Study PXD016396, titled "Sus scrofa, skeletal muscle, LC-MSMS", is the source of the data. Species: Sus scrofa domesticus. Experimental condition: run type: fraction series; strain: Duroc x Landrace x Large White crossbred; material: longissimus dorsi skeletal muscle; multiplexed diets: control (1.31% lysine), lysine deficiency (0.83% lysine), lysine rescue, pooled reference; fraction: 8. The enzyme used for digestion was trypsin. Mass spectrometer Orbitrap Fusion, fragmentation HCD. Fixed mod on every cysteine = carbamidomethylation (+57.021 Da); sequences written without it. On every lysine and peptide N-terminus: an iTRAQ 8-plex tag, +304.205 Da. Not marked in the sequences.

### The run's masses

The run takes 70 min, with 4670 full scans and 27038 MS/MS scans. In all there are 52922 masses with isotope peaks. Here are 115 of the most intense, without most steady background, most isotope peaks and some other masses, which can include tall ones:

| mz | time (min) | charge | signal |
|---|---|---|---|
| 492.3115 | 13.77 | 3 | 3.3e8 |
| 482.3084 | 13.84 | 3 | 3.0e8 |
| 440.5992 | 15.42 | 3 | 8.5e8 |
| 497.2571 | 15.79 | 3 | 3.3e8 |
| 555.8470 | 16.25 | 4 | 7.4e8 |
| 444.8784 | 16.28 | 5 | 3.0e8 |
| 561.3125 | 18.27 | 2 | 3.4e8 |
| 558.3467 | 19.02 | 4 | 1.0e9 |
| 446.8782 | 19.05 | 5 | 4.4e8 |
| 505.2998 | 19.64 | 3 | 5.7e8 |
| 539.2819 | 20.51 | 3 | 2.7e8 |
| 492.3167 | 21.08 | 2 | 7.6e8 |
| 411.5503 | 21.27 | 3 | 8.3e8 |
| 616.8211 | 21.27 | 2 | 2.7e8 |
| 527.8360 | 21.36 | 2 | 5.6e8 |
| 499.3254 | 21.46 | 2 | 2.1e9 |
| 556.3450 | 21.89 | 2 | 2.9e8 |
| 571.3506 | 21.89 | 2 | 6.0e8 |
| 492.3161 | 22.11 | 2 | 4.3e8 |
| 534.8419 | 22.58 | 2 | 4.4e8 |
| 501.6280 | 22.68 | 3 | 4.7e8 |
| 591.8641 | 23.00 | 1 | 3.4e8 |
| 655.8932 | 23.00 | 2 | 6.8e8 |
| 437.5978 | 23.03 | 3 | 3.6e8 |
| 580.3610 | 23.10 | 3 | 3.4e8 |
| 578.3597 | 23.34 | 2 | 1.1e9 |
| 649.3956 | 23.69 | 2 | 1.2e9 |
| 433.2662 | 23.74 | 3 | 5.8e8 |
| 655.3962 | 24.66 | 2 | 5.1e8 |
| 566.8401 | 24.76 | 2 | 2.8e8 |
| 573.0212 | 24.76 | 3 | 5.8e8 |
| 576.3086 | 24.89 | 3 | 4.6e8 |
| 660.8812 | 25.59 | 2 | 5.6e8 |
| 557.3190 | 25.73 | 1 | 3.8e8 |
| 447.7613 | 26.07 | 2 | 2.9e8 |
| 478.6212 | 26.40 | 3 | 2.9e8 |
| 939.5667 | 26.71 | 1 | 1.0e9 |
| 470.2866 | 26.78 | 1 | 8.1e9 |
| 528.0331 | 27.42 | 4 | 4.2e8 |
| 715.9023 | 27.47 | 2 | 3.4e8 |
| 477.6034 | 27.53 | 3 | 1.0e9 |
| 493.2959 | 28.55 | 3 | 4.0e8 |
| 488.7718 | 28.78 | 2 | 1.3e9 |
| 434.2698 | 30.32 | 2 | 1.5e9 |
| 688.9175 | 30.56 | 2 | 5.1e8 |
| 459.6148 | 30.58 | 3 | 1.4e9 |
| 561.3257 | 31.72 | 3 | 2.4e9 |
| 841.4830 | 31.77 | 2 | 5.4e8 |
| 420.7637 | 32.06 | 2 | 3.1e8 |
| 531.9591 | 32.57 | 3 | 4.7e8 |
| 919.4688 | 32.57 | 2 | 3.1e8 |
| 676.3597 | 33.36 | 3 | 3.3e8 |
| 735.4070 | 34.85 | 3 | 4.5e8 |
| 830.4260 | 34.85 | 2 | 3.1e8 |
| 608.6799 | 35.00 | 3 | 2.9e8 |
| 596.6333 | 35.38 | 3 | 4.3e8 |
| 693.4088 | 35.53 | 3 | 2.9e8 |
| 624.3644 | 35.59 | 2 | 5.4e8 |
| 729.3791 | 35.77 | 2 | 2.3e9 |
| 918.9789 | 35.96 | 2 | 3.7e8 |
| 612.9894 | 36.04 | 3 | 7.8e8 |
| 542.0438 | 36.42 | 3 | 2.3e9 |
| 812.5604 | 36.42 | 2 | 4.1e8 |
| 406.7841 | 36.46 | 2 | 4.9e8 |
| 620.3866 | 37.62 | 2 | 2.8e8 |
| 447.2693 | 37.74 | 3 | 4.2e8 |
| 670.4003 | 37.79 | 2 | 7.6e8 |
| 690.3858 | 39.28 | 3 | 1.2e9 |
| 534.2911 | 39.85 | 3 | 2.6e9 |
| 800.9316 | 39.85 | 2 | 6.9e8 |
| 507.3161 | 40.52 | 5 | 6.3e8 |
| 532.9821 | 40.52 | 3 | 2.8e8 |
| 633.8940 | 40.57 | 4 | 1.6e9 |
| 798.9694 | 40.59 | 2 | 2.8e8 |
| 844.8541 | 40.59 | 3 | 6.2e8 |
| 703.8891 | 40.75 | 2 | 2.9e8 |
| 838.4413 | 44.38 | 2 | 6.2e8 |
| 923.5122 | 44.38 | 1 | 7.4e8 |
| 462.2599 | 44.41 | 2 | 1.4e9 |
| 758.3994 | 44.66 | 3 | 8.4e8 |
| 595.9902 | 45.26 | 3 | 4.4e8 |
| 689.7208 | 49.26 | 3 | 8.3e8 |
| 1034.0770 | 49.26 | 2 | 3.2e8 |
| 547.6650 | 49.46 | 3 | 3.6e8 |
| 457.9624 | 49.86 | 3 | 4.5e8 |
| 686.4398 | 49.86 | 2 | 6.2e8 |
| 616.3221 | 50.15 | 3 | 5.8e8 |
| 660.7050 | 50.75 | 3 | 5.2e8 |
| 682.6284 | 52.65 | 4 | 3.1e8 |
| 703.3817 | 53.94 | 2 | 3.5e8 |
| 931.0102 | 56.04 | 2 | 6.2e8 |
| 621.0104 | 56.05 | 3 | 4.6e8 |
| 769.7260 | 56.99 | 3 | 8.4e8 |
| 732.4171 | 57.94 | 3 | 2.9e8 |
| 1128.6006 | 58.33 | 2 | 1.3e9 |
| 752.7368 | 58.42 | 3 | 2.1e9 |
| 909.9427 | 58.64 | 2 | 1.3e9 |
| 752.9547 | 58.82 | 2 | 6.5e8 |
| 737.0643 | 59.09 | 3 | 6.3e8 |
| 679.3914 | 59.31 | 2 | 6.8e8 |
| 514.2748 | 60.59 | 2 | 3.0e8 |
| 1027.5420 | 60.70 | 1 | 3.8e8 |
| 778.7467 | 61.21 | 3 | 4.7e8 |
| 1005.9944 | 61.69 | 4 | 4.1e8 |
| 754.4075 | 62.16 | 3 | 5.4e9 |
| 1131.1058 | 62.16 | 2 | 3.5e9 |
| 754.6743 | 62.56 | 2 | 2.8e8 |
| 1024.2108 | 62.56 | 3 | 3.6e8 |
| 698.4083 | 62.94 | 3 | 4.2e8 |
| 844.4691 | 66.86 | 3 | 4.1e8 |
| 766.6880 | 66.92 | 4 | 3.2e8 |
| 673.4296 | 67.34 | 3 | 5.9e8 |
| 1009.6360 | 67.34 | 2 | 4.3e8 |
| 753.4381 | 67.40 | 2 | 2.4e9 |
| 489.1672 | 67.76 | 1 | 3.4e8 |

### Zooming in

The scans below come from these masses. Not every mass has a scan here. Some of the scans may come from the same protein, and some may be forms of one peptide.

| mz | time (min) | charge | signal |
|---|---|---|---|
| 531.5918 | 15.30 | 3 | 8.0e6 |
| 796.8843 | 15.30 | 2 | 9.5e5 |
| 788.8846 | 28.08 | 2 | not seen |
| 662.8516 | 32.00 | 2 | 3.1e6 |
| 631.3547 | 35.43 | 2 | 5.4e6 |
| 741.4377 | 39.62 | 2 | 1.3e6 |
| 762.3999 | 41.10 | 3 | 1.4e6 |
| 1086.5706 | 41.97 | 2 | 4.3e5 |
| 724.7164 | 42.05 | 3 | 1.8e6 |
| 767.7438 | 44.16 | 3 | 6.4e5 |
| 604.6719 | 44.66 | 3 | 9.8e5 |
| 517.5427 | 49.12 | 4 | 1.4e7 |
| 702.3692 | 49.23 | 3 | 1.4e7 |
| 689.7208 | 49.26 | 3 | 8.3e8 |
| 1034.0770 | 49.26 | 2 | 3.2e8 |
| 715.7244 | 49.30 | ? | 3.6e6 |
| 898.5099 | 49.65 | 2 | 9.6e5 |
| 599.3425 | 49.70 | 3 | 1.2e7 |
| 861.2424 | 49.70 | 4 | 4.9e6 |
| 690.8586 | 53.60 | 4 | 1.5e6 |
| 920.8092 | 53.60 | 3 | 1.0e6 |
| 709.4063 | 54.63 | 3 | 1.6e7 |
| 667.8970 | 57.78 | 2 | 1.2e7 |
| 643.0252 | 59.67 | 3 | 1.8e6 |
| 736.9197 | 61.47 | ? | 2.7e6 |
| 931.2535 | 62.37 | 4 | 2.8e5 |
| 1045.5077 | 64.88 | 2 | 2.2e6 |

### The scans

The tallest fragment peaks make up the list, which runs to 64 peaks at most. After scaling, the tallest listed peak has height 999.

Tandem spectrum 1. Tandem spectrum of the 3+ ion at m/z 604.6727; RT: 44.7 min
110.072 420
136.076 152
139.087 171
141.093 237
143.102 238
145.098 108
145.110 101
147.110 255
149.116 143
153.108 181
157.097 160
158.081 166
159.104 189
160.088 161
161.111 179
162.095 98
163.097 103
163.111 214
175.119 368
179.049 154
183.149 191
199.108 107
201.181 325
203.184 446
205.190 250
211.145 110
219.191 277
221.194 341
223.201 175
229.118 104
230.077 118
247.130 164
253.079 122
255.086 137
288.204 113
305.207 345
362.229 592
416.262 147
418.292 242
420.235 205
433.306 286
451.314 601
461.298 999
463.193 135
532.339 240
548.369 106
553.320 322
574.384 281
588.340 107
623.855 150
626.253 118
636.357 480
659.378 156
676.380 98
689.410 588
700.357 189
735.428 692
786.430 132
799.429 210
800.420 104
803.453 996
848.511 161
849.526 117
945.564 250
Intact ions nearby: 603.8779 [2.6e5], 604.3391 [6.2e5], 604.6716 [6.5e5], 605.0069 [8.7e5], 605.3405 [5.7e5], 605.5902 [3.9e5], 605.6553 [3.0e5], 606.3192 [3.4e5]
Peak labels:
175.12  y(1)+
288.20  y(2)+
416.26  y(3)+
553.32  y(4)+
700.36  y(5)+
799.43  y(6)+
362.23  b(1)+
461.30  b(2)+
574.38  b(3)+
689.41  b(4)+
803.45  b(5)+
636.36  y(5)-CH4SO+
735.43  y(6)-CH4SO+
848.51  y(7)-CH4SO+
945.56  y(8)-CH4SO+
786.43  b(5)-NH3+
433.31  a(2)+
110.07  imm. H
Best match: GVIDNPLVM[Oxidation]HQLR [99%]

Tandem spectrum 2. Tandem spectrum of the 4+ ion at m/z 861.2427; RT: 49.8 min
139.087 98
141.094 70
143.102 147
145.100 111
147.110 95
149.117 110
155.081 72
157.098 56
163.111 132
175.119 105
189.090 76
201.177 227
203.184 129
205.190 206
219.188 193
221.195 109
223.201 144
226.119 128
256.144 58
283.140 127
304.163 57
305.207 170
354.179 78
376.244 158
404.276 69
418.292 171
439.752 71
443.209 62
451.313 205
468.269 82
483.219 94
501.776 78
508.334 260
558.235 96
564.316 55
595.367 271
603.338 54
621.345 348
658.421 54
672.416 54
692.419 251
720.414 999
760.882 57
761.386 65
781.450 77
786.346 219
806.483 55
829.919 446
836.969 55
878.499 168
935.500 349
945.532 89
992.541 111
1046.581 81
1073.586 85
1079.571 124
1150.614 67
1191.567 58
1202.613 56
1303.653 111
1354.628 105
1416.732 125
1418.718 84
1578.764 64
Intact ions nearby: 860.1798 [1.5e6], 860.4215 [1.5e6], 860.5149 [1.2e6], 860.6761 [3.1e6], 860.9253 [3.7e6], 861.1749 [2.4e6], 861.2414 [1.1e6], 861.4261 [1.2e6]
Peak labels:
451.31  y(1)+
404.28  b(1)+
672.42  b(6)++
836.97  b(9)++
595.37  b(5)-NH3++
Best match: VKLEQHVDDLEGSLEQEKK selected as M+1 [55%]; alternatively VKLEQHVDDLEGSLEQ[Deamidated]EKK [5%]

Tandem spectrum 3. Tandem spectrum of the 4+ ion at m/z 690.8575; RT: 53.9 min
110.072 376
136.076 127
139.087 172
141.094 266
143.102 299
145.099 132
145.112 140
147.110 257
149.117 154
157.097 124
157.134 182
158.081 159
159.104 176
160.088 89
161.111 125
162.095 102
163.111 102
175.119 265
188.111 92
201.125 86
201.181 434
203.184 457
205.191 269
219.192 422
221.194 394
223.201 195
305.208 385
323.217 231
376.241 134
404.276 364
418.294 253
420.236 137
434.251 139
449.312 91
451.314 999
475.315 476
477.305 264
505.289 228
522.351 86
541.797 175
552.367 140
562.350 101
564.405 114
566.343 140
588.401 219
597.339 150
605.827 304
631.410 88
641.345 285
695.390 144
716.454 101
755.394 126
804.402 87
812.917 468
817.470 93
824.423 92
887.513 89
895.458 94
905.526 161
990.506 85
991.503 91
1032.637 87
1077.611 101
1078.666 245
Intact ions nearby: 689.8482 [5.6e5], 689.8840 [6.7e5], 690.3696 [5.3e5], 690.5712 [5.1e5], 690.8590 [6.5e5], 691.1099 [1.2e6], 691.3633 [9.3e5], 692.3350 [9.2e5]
Peak labels:
451.31  y(1)+
566.34  y(2)+
695.39  y(3)+
824.42  y(4)+
895.46  y(5)+
817.47  b(5)+
541.80  b(7)++
605.83  b(8)++
641.35  b(9)++
755.39  b(11)++
812.92  b(12)++
804.40  b(12)-NH3++
110.07  imm. H
Best match: ALQEAHQQALDDLQAEEDK [99%]

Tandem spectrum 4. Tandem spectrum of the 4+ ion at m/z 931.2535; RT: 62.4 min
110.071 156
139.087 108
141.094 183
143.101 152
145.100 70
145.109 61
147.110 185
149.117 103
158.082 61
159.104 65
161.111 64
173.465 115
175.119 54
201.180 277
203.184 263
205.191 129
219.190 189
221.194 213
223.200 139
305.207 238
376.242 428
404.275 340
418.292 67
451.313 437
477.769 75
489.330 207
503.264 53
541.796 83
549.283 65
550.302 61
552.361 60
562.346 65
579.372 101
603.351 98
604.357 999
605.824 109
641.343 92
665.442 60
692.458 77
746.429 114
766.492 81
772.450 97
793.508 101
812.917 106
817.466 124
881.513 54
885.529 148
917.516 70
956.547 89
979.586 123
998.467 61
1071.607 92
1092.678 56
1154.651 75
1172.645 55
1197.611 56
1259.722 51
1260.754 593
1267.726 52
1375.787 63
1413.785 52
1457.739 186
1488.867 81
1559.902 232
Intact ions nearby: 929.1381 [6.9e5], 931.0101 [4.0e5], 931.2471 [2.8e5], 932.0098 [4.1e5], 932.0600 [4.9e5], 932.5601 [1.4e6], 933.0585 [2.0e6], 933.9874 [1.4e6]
Compared with scan 3, this peptide measures about 961.58 Da heavier. Recurring here: scan 3's b(5)+, b(7)++, b(8)++, b(9)++, b(12)++ and y(1)+.
Peak labels:
451.31  y(1)+
552.36  y(2)+
665.44  y(3)+
766.49  y(4)+
881.51  y(5)+
376.24  b(1)+
489.33  b(2)+
746.43  b(4)+
817.47  b(5)+
477.77  b(6)++
541.80  b(7)++
605.82  b(8)++
641.34  b(9)++
812.92  b(12)++
110.07  imm. H
Best match: ALQEAHQQALDDLQAEEDKVN[Deamidated]TLTK [55%]; alternatively ALQEAHQQALDDLQAEEDKVNTLTK selected as M+1 [35%]

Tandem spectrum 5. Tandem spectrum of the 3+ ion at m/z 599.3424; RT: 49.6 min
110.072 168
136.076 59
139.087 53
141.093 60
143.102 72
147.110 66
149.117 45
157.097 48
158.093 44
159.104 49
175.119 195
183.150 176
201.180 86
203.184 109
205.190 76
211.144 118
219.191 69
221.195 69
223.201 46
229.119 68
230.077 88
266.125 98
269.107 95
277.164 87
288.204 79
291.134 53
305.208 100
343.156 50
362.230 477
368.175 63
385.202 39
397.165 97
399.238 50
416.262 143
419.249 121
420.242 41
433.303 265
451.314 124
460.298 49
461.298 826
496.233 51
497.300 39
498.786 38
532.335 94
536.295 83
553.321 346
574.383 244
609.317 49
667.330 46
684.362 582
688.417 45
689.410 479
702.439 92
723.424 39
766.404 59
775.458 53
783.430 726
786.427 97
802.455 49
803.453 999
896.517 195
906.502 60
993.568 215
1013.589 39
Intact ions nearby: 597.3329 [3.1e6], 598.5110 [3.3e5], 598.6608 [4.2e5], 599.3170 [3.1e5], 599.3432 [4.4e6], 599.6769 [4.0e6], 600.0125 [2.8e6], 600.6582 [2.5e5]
Against scan 1, this peptide measures about 15.99 Da lighter. Shared peaks include scan 1's b(2)+, b(3)+, b(4)+, b(5)+, y(1)+, y(2)+, y(3)+ and y(4)+. Moved by the same mass: that scan's y(5)+ to 684.36, y(6)+ to 783.43.
Peak labels:
175.12  y(1)+
288.20  y(2)+
416.26  y(3)+
553.32  y(4)+
277.16  y(4)++
684.36  y(5)+
783.43  y(6)+
896.52  y(7)+
993.57  y(8)+
461.30  b(2)+
574.38  b(3)+
689.41  b(4)+
803.45  b(5)+
1013.59  b(7)+
158.09  y(1)-NH3+
399.24  y(3)-NH3+
536.30  y(4)-NH3+
667.33  y(5)-NH3+
766.40  y(6)-NH3+
786.43  b(5)-NH3+
802.46  b(12)-H2O++
433.30  a(2)+
775.46  a(5)+
183.15  internal PL-CO
211.14  internal PL
229.12  internal ID
230.08  internal DN
266.13  internal HQ
269.11  internal MH
368.18  internal VMH
397.17  internal MHQ
496.23  internal VMHQ
110.07  imm. H
Best match: GVIDNPLVMHQLR [99%]

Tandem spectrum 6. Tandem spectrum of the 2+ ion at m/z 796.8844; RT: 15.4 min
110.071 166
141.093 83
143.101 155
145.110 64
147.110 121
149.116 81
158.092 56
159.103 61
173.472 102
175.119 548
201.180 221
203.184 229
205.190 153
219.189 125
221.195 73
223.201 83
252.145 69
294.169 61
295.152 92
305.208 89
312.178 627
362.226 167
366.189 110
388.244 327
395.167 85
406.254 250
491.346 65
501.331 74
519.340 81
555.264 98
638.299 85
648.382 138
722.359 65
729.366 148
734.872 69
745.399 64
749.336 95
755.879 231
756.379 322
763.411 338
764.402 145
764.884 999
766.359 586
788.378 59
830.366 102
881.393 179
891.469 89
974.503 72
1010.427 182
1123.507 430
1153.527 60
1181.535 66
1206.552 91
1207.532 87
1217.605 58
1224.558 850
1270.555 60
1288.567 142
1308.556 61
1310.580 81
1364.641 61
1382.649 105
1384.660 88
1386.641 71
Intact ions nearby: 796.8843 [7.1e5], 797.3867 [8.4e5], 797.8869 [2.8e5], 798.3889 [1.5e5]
Peak labels:
175.12  y(1)+
312.18  y(2)+
555.26  y(4)+
830.37  y(6)+
406.25  b(1)+
519.34  b(2)+
648.38  b(3)+
763.41  b(4)+
891.47  b(5)+
158.09  y(1)-NH3+
295.15  y(2)-NH3+
638.30  y(5)-CH4SO+
766.36  y(6)-CH4SO+
1010.43  y(8)-CH4SO+
1123.51  y(9)-CH4SO+
501.33  b(2)-H2O+
745.40  b(4)-H2O+
974.50  b(6)-CH4SO+
491.35  a(2)+
764.88  parent-CH4SO++
788.38  parent-NH3++
110.07  imm. H
Best match: TLEDQM[Oxidation]NEHR [99%]

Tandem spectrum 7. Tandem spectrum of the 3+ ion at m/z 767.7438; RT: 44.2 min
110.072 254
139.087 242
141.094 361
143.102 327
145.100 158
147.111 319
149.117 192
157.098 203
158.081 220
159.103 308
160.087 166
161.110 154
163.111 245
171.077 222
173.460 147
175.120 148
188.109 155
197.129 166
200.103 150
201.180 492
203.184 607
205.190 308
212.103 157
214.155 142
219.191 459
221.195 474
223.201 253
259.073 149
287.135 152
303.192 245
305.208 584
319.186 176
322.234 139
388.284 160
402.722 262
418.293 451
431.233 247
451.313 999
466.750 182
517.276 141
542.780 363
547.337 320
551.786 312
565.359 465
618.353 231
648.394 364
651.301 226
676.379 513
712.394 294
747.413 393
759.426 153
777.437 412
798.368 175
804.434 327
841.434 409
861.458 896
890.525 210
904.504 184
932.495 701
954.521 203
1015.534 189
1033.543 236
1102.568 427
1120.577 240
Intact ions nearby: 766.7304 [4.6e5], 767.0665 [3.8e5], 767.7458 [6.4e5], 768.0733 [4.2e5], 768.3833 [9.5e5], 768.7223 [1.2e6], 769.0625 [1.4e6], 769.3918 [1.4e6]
Peak labels:
451.31  y(1)+
565.36  y(2)+
712.39  y(3)+
841.43  y(4)+
954.52  y(5)+
418.29  b(1)+
547.34  b(2)+
676.38  b(3)+
747.41  b(4)+
804.43  b(5)+
861.46  b(6)+
932.50  b(7)+
1033.54  b(8)+
1120.58  b(9)+
648.39  y(3)-CH4SO+
777.44  y(4)-CH4SO+
890.53  y(5)-CH4SO+
1015.53  b(8)-H2O+
1102.57  b(9)-H2O+
904.50  a(7)+
287.14  internal GGAT
Best match: LEEAGGATSVQIEM[Oxidation]NK [99%]

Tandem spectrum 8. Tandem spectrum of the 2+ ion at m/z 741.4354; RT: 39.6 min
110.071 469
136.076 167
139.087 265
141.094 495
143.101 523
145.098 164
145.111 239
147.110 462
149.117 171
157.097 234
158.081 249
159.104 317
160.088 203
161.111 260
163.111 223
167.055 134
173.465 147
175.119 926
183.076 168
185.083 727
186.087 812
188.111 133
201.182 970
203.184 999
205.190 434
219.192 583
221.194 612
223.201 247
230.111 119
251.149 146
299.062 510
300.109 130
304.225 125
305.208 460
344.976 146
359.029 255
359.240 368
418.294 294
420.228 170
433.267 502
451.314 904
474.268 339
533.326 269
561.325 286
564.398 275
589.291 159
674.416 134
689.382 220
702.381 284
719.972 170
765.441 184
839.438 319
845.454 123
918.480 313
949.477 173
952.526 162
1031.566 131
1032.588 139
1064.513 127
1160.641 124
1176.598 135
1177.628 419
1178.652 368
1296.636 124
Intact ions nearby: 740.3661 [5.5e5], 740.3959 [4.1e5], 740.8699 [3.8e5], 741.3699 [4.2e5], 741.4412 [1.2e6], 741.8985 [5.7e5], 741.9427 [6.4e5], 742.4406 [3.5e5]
Peak labels:
451.31  y(1)+
564.40  y(2)+
433.27  b(1)+
561.33  b(2)+
674.42  b(3)+
918.48  b(5)+
1031.57  b(6)+
1032.59  y(6)-NH3+
533.33  a(2)+
Best match: QQLEDLK [60%]; alternatively QQLDELK [10%]

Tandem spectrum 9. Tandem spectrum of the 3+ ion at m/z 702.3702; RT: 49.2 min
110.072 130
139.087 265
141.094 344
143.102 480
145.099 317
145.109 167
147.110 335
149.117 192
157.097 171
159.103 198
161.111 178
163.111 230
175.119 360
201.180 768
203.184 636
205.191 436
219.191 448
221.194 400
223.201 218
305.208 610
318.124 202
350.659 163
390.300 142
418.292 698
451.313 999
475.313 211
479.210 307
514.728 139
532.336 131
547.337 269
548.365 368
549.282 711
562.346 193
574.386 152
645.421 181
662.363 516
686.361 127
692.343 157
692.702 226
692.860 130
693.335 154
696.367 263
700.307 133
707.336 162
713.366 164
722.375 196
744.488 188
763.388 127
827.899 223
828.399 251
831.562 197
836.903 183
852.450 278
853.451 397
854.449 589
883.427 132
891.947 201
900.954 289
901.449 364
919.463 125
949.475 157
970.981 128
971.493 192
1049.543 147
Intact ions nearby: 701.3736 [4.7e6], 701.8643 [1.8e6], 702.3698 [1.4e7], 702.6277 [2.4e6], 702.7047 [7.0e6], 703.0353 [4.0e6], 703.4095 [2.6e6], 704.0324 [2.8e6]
Peak labels: -
Best match: no peptide assigned

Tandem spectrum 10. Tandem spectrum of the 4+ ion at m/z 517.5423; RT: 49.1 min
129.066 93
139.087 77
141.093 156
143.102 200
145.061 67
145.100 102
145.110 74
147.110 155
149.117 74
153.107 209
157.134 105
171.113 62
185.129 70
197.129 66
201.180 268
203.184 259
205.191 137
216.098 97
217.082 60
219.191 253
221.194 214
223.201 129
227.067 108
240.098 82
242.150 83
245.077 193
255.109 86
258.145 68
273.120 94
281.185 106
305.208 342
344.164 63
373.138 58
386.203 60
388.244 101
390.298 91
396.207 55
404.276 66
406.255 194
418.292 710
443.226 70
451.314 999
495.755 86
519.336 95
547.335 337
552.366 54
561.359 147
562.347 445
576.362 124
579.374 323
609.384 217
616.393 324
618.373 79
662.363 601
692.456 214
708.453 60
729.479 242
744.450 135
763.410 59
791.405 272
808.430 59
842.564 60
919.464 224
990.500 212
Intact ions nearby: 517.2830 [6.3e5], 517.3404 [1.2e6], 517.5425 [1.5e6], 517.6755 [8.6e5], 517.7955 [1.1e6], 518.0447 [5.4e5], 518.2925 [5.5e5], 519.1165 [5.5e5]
Peak labels:
451.31  y(1)+
579.37  y(2)+
692.46  y(3)+
418.29  b(1)+
547.34  b(2)+
662.36  b(3)+
791.41  b(4)+
919.46  b(5)+
990.50  b(6)+
561.36  y(2)-H2O+
562.35  y(2)-NH3+
390.30  a(1)+
763.41  a(4)+
145.06  internal GS
157.13  internal AL-CO
171.11  internal LG
185.13  internal AL
216.10  internal SQ
217.08  internal ED-CO
227.07  internal ED-H2O
242.15  internal QL
245.08  internal ED
255.11  internal GSQ-H2O
258.15  internal LGS
273.12  internal GSQ
386.20  internal LGSQ
Best match: IEDEQALGSQLQK [99%]

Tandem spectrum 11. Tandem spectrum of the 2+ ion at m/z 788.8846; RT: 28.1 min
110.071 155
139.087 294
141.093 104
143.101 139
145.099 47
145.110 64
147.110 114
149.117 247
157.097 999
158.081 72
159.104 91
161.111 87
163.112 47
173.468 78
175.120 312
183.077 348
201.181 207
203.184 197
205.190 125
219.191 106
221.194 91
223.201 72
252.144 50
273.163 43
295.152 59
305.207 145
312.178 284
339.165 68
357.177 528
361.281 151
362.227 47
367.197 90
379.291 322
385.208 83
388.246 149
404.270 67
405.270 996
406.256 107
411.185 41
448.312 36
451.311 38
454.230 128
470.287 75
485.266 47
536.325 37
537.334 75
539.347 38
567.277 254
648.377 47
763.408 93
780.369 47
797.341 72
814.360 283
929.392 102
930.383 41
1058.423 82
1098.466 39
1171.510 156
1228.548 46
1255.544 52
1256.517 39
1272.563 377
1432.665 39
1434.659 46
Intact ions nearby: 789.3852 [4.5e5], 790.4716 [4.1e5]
Relative to scan 6, the neutral mass is about 16.00 Da lighter. The peaks in common include that scan's b(1)+, b(3)+, b(4)+, y(1)+ and y(2)+. Moved by the same mass: that scan's y(6)+ to 814.36.
Peak labels:
175.12  y(1)+
312.18  y(2)+
814.36  y(6)+
929.39  y(7)+
1058.42  y(8)+
1171.51  y(9)+
406.26  b(1)+
648.38  b(3)+
763.41  b(4)+
295.15  y(2)-NH3+
797.34  y(6)-NH3+
780.37  parent-NH3++
110.07  imm. H
Best match: TLEDQMNEHR [99%]

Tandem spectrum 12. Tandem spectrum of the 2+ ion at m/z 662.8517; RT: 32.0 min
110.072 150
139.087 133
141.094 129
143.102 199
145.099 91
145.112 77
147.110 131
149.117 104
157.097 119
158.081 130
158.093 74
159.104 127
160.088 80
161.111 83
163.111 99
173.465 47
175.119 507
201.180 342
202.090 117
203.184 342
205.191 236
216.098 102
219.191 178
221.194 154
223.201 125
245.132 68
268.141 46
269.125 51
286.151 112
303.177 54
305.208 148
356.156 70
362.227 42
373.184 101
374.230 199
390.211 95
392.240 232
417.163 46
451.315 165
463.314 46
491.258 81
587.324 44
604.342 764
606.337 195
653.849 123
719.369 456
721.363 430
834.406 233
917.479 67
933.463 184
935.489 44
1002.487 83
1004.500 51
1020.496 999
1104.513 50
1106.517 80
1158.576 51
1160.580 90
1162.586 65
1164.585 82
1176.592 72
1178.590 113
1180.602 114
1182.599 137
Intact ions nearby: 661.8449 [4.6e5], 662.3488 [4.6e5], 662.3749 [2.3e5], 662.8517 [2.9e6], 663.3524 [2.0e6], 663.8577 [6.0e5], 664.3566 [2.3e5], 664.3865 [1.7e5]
Peak labels:
175.12  y(1)+
303.18  y(2)+
390.21  y(3)+
491.26  y(4)+
604.34  y(5)+
719.37  y(6)+
834.41  y(7)+
933.46  y(8)+
392.24  b(1)+
606.34  b(3)+
721.36  b(4)+
935.49  b(6)+
158.09  y(1)-NH3+
286.15  y(2)-NH3+
373.18  y(3)-NH3+
587.32  y(5)-NH3+
917.48  b(6)-H2O+
463.31  a(2)+
653.85  parent-H2O++
Best match: SVN[Deamidated]DLTSQR [99%]

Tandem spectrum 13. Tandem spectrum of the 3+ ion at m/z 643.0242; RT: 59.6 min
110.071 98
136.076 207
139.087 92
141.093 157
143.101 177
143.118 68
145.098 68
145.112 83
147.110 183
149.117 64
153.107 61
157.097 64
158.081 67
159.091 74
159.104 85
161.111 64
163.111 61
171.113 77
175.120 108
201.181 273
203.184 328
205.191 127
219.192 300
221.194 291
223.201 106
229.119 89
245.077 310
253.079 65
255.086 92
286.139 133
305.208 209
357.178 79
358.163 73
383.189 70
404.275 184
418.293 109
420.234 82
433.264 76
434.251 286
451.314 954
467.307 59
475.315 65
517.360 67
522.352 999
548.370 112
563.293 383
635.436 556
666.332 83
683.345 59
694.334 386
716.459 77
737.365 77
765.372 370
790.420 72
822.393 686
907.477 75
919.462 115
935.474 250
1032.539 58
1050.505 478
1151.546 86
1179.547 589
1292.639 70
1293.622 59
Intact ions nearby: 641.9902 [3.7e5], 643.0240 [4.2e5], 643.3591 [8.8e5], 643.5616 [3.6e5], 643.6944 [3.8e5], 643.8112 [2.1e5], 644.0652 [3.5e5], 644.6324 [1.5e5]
Peak labels:
451.31  y(1)+
522.35  y(2)+
635.44  y(3)+
434.25  b(1)+
563.29  b(2)+
694.33  b(3)+
765.37  b(4)+
822.39  b(5)+
935.47  b(6)+
1050.51  b(7)+
1179.55  b(8)+
1292.64  b(9)+
666.33  a(3)+
907.48  a(6)+
1151.55  a(8)+
143.12  internal GL-CO
171.11  internal GL
229.12  internal LD
245.08  internal DE
286.14  internal GLD
357.18  internal AGLD
305.21  tag ion
Best match: EEMAGLDEIIAK [99%]

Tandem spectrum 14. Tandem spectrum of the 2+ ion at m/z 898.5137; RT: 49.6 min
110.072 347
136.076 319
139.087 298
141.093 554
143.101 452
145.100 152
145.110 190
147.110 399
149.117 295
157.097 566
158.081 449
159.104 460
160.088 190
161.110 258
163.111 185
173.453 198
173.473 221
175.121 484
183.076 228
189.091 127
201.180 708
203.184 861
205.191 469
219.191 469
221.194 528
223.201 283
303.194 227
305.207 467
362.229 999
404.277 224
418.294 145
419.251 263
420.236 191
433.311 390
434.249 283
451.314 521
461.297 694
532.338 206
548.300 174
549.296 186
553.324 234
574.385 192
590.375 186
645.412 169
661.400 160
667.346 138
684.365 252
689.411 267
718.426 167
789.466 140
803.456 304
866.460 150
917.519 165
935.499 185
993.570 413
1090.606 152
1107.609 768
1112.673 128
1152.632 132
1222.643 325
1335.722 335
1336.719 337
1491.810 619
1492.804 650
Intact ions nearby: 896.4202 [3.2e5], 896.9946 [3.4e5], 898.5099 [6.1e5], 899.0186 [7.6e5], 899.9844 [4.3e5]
The same neutral mass as scan 5, in a different charge state and at about the same time. Shared peaks include scan 5's b(2)+, b(3)+, b(4)+, b(5)+, y(1)+, y(4)+, y(5)+ and y(8)+.
Peak labels:
175.12  y(1)+
553.32  y(4)+
684.37  y(5)+
993.57  y(8)+
1107.61  y(9)+
1222.64  y(10)+
1335.72  y(11)+
362.23  b(1)+
461.30  b(2)+
574.39  b(3)+
689.41  b(4)+
803.46  b(5)+
1112.67  b(8)+
667.35  y(5)-NH3+
1491.81  b(11)-NH3+
433.31  a(2)+
110.07  imm. H
1336.72  y(11)+ 13C
1492.80  b(11)-NH3+ 13C
Best match: GVIDNPLVMHQLR [99%]

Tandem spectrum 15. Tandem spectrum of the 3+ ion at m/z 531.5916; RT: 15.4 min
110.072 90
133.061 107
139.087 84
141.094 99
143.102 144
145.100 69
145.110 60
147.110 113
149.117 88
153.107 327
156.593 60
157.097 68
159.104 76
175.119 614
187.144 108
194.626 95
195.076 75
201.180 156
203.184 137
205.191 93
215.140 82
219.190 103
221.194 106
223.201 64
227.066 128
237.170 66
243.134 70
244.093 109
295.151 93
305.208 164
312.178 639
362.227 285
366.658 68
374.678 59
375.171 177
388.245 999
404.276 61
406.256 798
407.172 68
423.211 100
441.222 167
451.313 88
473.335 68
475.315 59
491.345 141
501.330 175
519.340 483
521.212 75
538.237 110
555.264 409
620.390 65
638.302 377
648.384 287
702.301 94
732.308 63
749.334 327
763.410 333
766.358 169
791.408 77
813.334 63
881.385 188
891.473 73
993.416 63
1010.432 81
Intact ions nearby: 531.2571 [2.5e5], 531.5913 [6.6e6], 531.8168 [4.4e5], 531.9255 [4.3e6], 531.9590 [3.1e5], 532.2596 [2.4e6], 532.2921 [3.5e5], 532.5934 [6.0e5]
The same neutral mass as scan 6, at another charge and at about the same time. Shared peaks include that scan's b(1)+, b(2)+, b(3)+, b(4)+, b(5)+, y(1)+, y(2)+ and y(4)+.
Peak labels:
175.12  y(1)+
312.18  y(2)+
156.59  y(2)++
441.22  y(3)+
555.26  y(4)+
702.30  y(5)+
406.26  b(1)+
519.34  b(2)+
648.38  b(3)+
763.41  b(4)+
891.47  b(5)+
295.15  y(2)-NH3+
423.21  y(3)-H2O+
538.24  y(4)-NH3+
638.30  y(5)-CH4SO+
766.36  y(6)-CH4SO+
813.33  y(6)-NH3+
407.17  y(6)-NH3++
881.39  y(7)-CH4SO+
1010.43  y(8)-CH4SO+
501.33  b(2)-H2O+
491.35  a(2)+
620.39  a(3)+
215.14  internal LE-CO
243.13  internal LE
244.09  internal DQ
110.07  imm. H
Best match: TLEDQM[Oxidation]NEHR [99%]

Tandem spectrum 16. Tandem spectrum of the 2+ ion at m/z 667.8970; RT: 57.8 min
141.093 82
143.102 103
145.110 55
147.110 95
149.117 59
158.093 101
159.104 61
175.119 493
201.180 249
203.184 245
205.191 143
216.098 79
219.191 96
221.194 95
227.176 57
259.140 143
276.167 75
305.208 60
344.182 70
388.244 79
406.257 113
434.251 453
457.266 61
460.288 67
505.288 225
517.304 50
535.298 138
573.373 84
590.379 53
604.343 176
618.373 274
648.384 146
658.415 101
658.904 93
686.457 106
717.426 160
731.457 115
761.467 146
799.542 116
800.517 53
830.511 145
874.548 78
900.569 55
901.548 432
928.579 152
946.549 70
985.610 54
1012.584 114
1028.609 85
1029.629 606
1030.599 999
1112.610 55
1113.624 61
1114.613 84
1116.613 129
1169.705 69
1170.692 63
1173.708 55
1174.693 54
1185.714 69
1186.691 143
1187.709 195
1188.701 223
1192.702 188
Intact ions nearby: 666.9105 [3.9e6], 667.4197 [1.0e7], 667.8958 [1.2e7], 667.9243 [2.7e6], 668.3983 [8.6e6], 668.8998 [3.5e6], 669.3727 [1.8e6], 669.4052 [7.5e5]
Peak labels:
175.12  y(1)+
276.17  y(2)+
517.30  y(4)+
604.34  y(5)+
717.43  y(6)+
830.51  y(7)+
901.55  y(8)+
434.25  b(1)+
505.29  b(2)+
618.37  b(3)+
731.46  b(4)+
946.55  b(6)+
158.09  y(1)-NH3+
259.14  y(2)-NH3+
406.26  a(1)+
590.38  a(3)+
658.90  parent-H2O++
Best match: EALISQLTR [99%]

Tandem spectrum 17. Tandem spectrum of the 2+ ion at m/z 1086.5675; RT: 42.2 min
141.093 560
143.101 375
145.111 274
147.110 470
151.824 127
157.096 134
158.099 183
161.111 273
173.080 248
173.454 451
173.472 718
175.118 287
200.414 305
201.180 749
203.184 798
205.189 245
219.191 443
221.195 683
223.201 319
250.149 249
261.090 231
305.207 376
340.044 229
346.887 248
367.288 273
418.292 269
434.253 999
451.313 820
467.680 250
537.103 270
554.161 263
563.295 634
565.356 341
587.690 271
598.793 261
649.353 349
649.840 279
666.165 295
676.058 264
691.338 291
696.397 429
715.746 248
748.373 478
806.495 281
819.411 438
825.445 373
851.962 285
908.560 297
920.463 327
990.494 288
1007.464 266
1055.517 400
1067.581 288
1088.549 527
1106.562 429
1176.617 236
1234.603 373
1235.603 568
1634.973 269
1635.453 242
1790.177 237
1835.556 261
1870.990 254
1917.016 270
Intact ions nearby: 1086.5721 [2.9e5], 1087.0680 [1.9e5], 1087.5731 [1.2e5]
Compared with scan 7, the neutral mass is about 129.09 Da lighter. Shared peaks include scan 7's y(1)+ and y(2)+. Shifted by that mass: that scan's y(5)+ to 825.45 (y(4)+ here).
Peak labels:
451.31  y(1)+
565.36  y(2)+
696.40  y(3)+
825.45  y(4)+
434.25  b(1)+
563.30  b(2)+
748.37  b(5)+
819.41  b(6)+
920.46  b(7)+
1106.56  b(9)+
1234.60  b(10)+
1088.55  b(9)-H2O+
Best match: EEAGGATSVQIEMNK [99%]

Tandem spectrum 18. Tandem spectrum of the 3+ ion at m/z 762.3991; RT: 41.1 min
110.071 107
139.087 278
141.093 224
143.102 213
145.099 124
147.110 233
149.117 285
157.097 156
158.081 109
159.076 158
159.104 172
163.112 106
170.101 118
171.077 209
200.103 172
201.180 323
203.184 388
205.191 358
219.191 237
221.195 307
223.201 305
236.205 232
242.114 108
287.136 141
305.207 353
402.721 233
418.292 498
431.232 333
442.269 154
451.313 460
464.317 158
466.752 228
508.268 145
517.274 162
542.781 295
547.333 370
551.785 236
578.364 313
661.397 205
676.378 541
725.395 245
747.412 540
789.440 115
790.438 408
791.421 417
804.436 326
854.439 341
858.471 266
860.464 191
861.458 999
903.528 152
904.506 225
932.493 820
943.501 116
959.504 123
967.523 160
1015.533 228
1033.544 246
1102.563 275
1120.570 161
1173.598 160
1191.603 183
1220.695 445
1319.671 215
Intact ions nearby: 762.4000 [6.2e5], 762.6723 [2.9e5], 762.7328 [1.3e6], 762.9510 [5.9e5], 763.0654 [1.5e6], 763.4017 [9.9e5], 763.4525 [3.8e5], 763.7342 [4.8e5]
Against scan 7, this peptide measures about 16.03 Da lighter. Shared peaks include that scan's b(3)+, b(4)+, b(5)+, b(6)+, b(7)+, b(8)+, b(9)+ and y(1)+.
Peak labels:
451.31  y(1)+
418.29  b(1)+
547.33  b(2)+
676.38  b(3)+
747.41  b(4)+
804.44  b(5)+
861.46  b(6)+
932.49  b(7)+
1033.54  b(8)+
1120.57  b(9)+
1015.53  b(8)-H2O+
1102.56  b(9)-H2O+
Best match: LEEAGGATSVQIEMNK [90%]

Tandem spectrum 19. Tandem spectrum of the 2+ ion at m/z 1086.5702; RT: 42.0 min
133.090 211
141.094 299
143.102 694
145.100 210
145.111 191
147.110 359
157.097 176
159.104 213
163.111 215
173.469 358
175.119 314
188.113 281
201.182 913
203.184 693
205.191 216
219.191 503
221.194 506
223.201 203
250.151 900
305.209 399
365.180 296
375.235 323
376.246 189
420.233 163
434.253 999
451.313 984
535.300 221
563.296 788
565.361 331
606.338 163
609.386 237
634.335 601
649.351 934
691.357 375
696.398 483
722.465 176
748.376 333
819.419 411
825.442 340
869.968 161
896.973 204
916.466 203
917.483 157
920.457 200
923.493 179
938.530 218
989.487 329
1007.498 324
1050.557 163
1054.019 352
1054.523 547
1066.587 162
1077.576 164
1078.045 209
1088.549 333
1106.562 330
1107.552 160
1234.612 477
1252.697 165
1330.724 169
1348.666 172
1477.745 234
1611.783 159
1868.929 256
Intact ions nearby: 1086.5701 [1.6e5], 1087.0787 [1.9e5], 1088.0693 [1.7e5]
The same precursor as scan 17 and at about the same time. Shared peaks include that scan's b(6)+, b(7)+, b(9)+, b(10)+, y(1)+, y(2)+, y(3)+ and y(4)+.
Peak labels:
451.31  y(1)+
565.36  y(2)+
696.40  y(3)+
825.44  y(4)+
938.53  y(5)+
1066.59  y(6)+
1252.70  y(8)+
869.97  y(14)++
434.25  b(1)+
563.30  b(2)+
634.34  b(3)+
691.36  b(4)+
748.38  b(5)+
819.42  b(6)+
920.46  b(7)+
1007.50  b(8)+
1106.56  b(9)+
1234.61  b(10)+
989.49  b(8)-H2O+
1088.55  b(9)-H2O+
535.30  a(2)+
606.34  a(3)+
1077.58  parent-H2O++
1078.05  parent-NH3++
Best match: EEAGGATSVQIEMNK [99%]

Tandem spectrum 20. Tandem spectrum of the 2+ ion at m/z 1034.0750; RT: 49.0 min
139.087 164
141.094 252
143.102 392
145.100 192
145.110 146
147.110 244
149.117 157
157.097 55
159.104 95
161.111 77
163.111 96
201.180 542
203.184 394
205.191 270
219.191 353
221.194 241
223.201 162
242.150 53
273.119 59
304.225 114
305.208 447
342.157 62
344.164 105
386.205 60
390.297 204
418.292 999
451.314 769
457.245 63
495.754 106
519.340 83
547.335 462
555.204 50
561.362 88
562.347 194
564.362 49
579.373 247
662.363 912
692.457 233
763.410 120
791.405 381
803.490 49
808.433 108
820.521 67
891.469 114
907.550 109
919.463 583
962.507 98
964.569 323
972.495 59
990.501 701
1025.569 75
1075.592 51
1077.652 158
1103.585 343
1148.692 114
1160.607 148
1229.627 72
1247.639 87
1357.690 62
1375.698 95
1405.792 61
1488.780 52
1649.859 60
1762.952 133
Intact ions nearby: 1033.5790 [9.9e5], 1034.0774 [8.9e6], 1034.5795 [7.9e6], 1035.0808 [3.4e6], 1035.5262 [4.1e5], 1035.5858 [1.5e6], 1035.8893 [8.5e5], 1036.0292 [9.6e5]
Same neutral mass as scan 10, at another charge and at about the same time. The peaks in common include that scan's b(2)+, b(3)+, b(4)+, b(5)+, b(6)+, y(1)+, y(2)+ and y(3)+.
Peak labels:
451.31  y(1)+
579.37  y(2)+
692.46  y(3)+
820.52  y(4)+
907.55  y(5)+
964.57  y(6)+
1077.65  y(7)+
1148.69  y(8)+
1405.79  y(10)+
1649.86  y(12)+
418.29  b(1)+
547.34  b(2)+
662.36  b(3)+
791.41  b(4)+
919.46  b(5)+
990.50  b(6)+
1103.59  b(7)+
1160.61  b(8)+
1247.64  b(9)+
1375.70  b(10)+
1488.78  b(11)+
561.36  y(2)-H2O+
562.35  y(2)-NH3+
803.49  y(4)-NH3+
972.50  b(6)-H2O+
1229.63  b(9)-H2O+
1357.69  b(10)-H2O+
390.30  a(1)+
519.34  a(2)+
763.41  a(4)+
891.47  a(5)+
962.51  a(6)+
1075.59  a(7)+
1025.57  parent-NH3++
242.15  internal QL
273.12  internal GSQ
386.21  internal LGSQ
Best match: IEDEQALGSQLQK [99%]

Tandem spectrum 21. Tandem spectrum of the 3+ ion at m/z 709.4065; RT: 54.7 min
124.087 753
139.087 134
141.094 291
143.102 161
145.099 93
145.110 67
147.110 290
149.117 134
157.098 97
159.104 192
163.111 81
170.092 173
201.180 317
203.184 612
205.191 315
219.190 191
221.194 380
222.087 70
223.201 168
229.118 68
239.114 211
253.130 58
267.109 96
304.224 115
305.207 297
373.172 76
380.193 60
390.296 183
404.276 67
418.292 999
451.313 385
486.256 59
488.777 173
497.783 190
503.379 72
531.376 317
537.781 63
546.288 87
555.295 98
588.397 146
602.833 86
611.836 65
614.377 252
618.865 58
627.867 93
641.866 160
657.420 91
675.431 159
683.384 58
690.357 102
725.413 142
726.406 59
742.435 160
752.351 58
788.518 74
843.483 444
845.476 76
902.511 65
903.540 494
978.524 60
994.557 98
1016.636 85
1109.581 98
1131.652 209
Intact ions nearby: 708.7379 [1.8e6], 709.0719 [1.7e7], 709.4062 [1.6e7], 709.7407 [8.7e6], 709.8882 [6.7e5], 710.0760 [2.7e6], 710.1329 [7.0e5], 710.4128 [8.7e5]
Peak labels:
451.31  y(1)+
614.38  y(2)+
742.44  y(3)+
418.29  b(1)+
531.38  b(2)+
588.40  b(3)+
675.43  b(4)+
788.52  b(5)+
903.54  b(6)+
1016.64  b(7)+
1131.65  b(8)+
725.41  y(3)-NH3+
657.42  b(4)-H2O+
390.30  a(1)+
503.38  a(2)+
373.17  internal GSLD
Best match: LLGSLDIDHNQYK selected as M+2 [95%]

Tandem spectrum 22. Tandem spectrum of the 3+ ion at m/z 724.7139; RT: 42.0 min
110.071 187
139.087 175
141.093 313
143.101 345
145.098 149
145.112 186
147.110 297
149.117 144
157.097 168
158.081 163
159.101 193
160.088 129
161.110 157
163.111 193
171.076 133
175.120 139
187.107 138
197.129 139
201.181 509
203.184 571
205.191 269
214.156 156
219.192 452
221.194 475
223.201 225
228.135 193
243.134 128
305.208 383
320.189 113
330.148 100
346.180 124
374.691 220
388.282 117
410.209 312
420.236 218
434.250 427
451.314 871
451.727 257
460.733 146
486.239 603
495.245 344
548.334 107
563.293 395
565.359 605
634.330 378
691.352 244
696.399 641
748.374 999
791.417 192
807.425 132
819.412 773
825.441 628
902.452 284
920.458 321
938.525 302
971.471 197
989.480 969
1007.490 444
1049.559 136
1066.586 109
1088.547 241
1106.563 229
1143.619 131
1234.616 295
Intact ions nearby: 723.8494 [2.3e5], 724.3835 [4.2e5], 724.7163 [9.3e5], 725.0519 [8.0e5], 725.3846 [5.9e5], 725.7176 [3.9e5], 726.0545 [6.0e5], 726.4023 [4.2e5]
Same neutral mass as scan 17, in a different charge state and at about the same time. The peaks in common include that scan's b(6)+, b(7)+, b(9)+, b(10)+, y(1)+, y(2)+, y(3)+ and y(4)+.
Peak labels:
451.31  y(1)+
565.36  y(2)+
696.40  y(3)+
825.44  y(4)+
938.53  y(5)+
1066.59  y(6)+
434.25  b(1)+
563.29  b(2)+
634.33  b(3)+
691.35  b(4)+
748.37  b(5)+
819.41  b(6)+
920.46  b(7)+
1007.49  b(8)+
1106.56  b(9)+
1234.62  b(10)+
548.33  y(2)-NH3+
807.43  y(4)-H2O+
1049.56  y(6)-NH3+
902.45  b(7)-H2O+
989.48  b(8)-H2O+
1088.55  b(9)-H2O+
791.42  a(6)+
187.11  internal SV
228.14  internal VQ
243.13  internal IE
Best match: EEAGGATSVQIEMNK [99%]

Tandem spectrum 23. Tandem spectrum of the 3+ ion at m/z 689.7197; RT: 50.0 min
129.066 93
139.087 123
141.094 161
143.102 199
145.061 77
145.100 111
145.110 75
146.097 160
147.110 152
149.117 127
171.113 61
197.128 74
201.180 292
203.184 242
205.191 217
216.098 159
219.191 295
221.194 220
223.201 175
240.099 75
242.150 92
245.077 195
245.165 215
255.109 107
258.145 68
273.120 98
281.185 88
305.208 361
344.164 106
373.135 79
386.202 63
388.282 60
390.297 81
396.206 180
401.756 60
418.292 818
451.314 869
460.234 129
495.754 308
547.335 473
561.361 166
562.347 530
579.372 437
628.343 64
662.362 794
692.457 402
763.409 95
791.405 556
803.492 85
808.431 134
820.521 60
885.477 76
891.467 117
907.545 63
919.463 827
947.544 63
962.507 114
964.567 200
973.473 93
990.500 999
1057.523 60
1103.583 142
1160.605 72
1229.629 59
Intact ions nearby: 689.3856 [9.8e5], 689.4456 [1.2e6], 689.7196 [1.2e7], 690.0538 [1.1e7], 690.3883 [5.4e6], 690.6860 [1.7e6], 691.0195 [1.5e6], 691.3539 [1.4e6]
The same neutral mass as scan 20, at another charge. The peaks in common include that scan's b(7)+, b(8)+, y(1)+, y(2)+, y(3)+, y(4)+, y(5)+ and y(6)+.
Peak labels:
451.31  y(1)+
579.37  y(2)+
692.46  y(3)+
820.52  y(4)+
907.55  y(5)+
964.57  y(6)+
418.29  b(1)+
547.34  b(2)+
662.36  b(3)+
791.41  b(4)+
919.46  b(5)+
990.50  b(6)+
1103.58  b(7)+
1160.61  b(8)+
561.36  y(2)-H2O+
562.35  y(2)-NH3+
803.49  y(4)-NH3+
947.54  y(6)-NH3+
973.47  b(6)-NH3+
1229.63  b(9)-H2O+
390.30  a(1)+
763.41  a(4)+
891.47  a(5)+
962.51  a(6)+
145.06  internal GS
171.11  internal LG
216.10  internal SQ
242.15  internal QL
245.08  internal ED
255.11  internal GSQ-H2O
258.15  internal LGS
273.12  internal GSQ
373.14  internal DEQ
386.20  internal LGSQ
Best match: IEDEQALGSQLQK [99%]

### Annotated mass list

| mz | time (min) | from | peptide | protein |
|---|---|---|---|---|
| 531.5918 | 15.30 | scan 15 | TLEDQM[Oxidation]NEHR | MYH7 |
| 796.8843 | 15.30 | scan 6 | TLEDQM[Oxidation]NEHR | MYH7 |
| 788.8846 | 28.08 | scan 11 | TLEDQMNEHR | MYH7 |
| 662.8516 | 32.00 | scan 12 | SVN[Deamidated]DLTSQR | MYH7 |
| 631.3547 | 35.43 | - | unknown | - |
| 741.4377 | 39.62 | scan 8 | QQLEDLK (uncertain) | MYH7, if the peptide is right |
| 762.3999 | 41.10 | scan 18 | LEEAGGATSVQIEMNK | MYH7 |
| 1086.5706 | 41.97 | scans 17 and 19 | EEAGGATSVQIEMNK | MYH7 |
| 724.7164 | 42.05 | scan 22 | EEAGGATSVQIEMNK | MYH7 |
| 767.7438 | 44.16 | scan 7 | LEEAGGATSVQIEM[Oxidation]NK | MYH7 |
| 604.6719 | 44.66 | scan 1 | GVIDNPLVM[Oxidation]HQLR | MYH7 |
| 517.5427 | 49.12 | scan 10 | IEDEQALGSQLQK | MYH7 |
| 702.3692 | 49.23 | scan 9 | unknown | - |
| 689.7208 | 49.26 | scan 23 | IEDEQALGSQLQK | MYH7 |
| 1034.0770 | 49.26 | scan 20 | IEDEQALGSQLQK | MYH7 |
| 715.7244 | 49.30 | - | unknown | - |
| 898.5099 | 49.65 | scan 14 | GVIDNPLVMHQLR | MYH7 |
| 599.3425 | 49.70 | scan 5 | GVIDNPLVMHQLR | MYH7 |
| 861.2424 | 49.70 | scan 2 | VKLEQHVDDLEGSLEQEKK selected as M+1 (uncertain) | MYH7, if the peptide is right |
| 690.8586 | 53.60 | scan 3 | ALQEAHQQALDDLQAEEDK | MYH7 |
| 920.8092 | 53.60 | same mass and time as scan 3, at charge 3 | ALQEAHQQALDDLQAEEDK | MYH7 |
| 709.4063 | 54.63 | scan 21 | LLGSLDIDHNQYK selected as M+2 | MYH7 |
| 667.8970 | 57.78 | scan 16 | EALISQLTR | MYH7 |
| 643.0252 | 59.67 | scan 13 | EEMAGLDEIIAK | MYH7 |
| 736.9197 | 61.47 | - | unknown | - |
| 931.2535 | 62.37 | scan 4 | ALQEAHQQALDDLQAEEDKVN[Deamidated]TLTK (uncertain) | MYH7 |
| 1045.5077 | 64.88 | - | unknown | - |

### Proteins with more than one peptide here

- Scans 1, 3, 4, 5, 6, 7, 10, 11, 12, 13, 14, 15, 16, 17, 18, 19, 20, 21, 22 and 23: 11 peptides of Myosin-7 (MYH7, P79293). These scans cover residues 682-694, 745-757, 980-991, 998-1022, 1094-1106, 1150-1165, 1251-1260, 1269-1277 and 1295-1303 of its 1935 residues. Scans 2 and 8 may belong here too.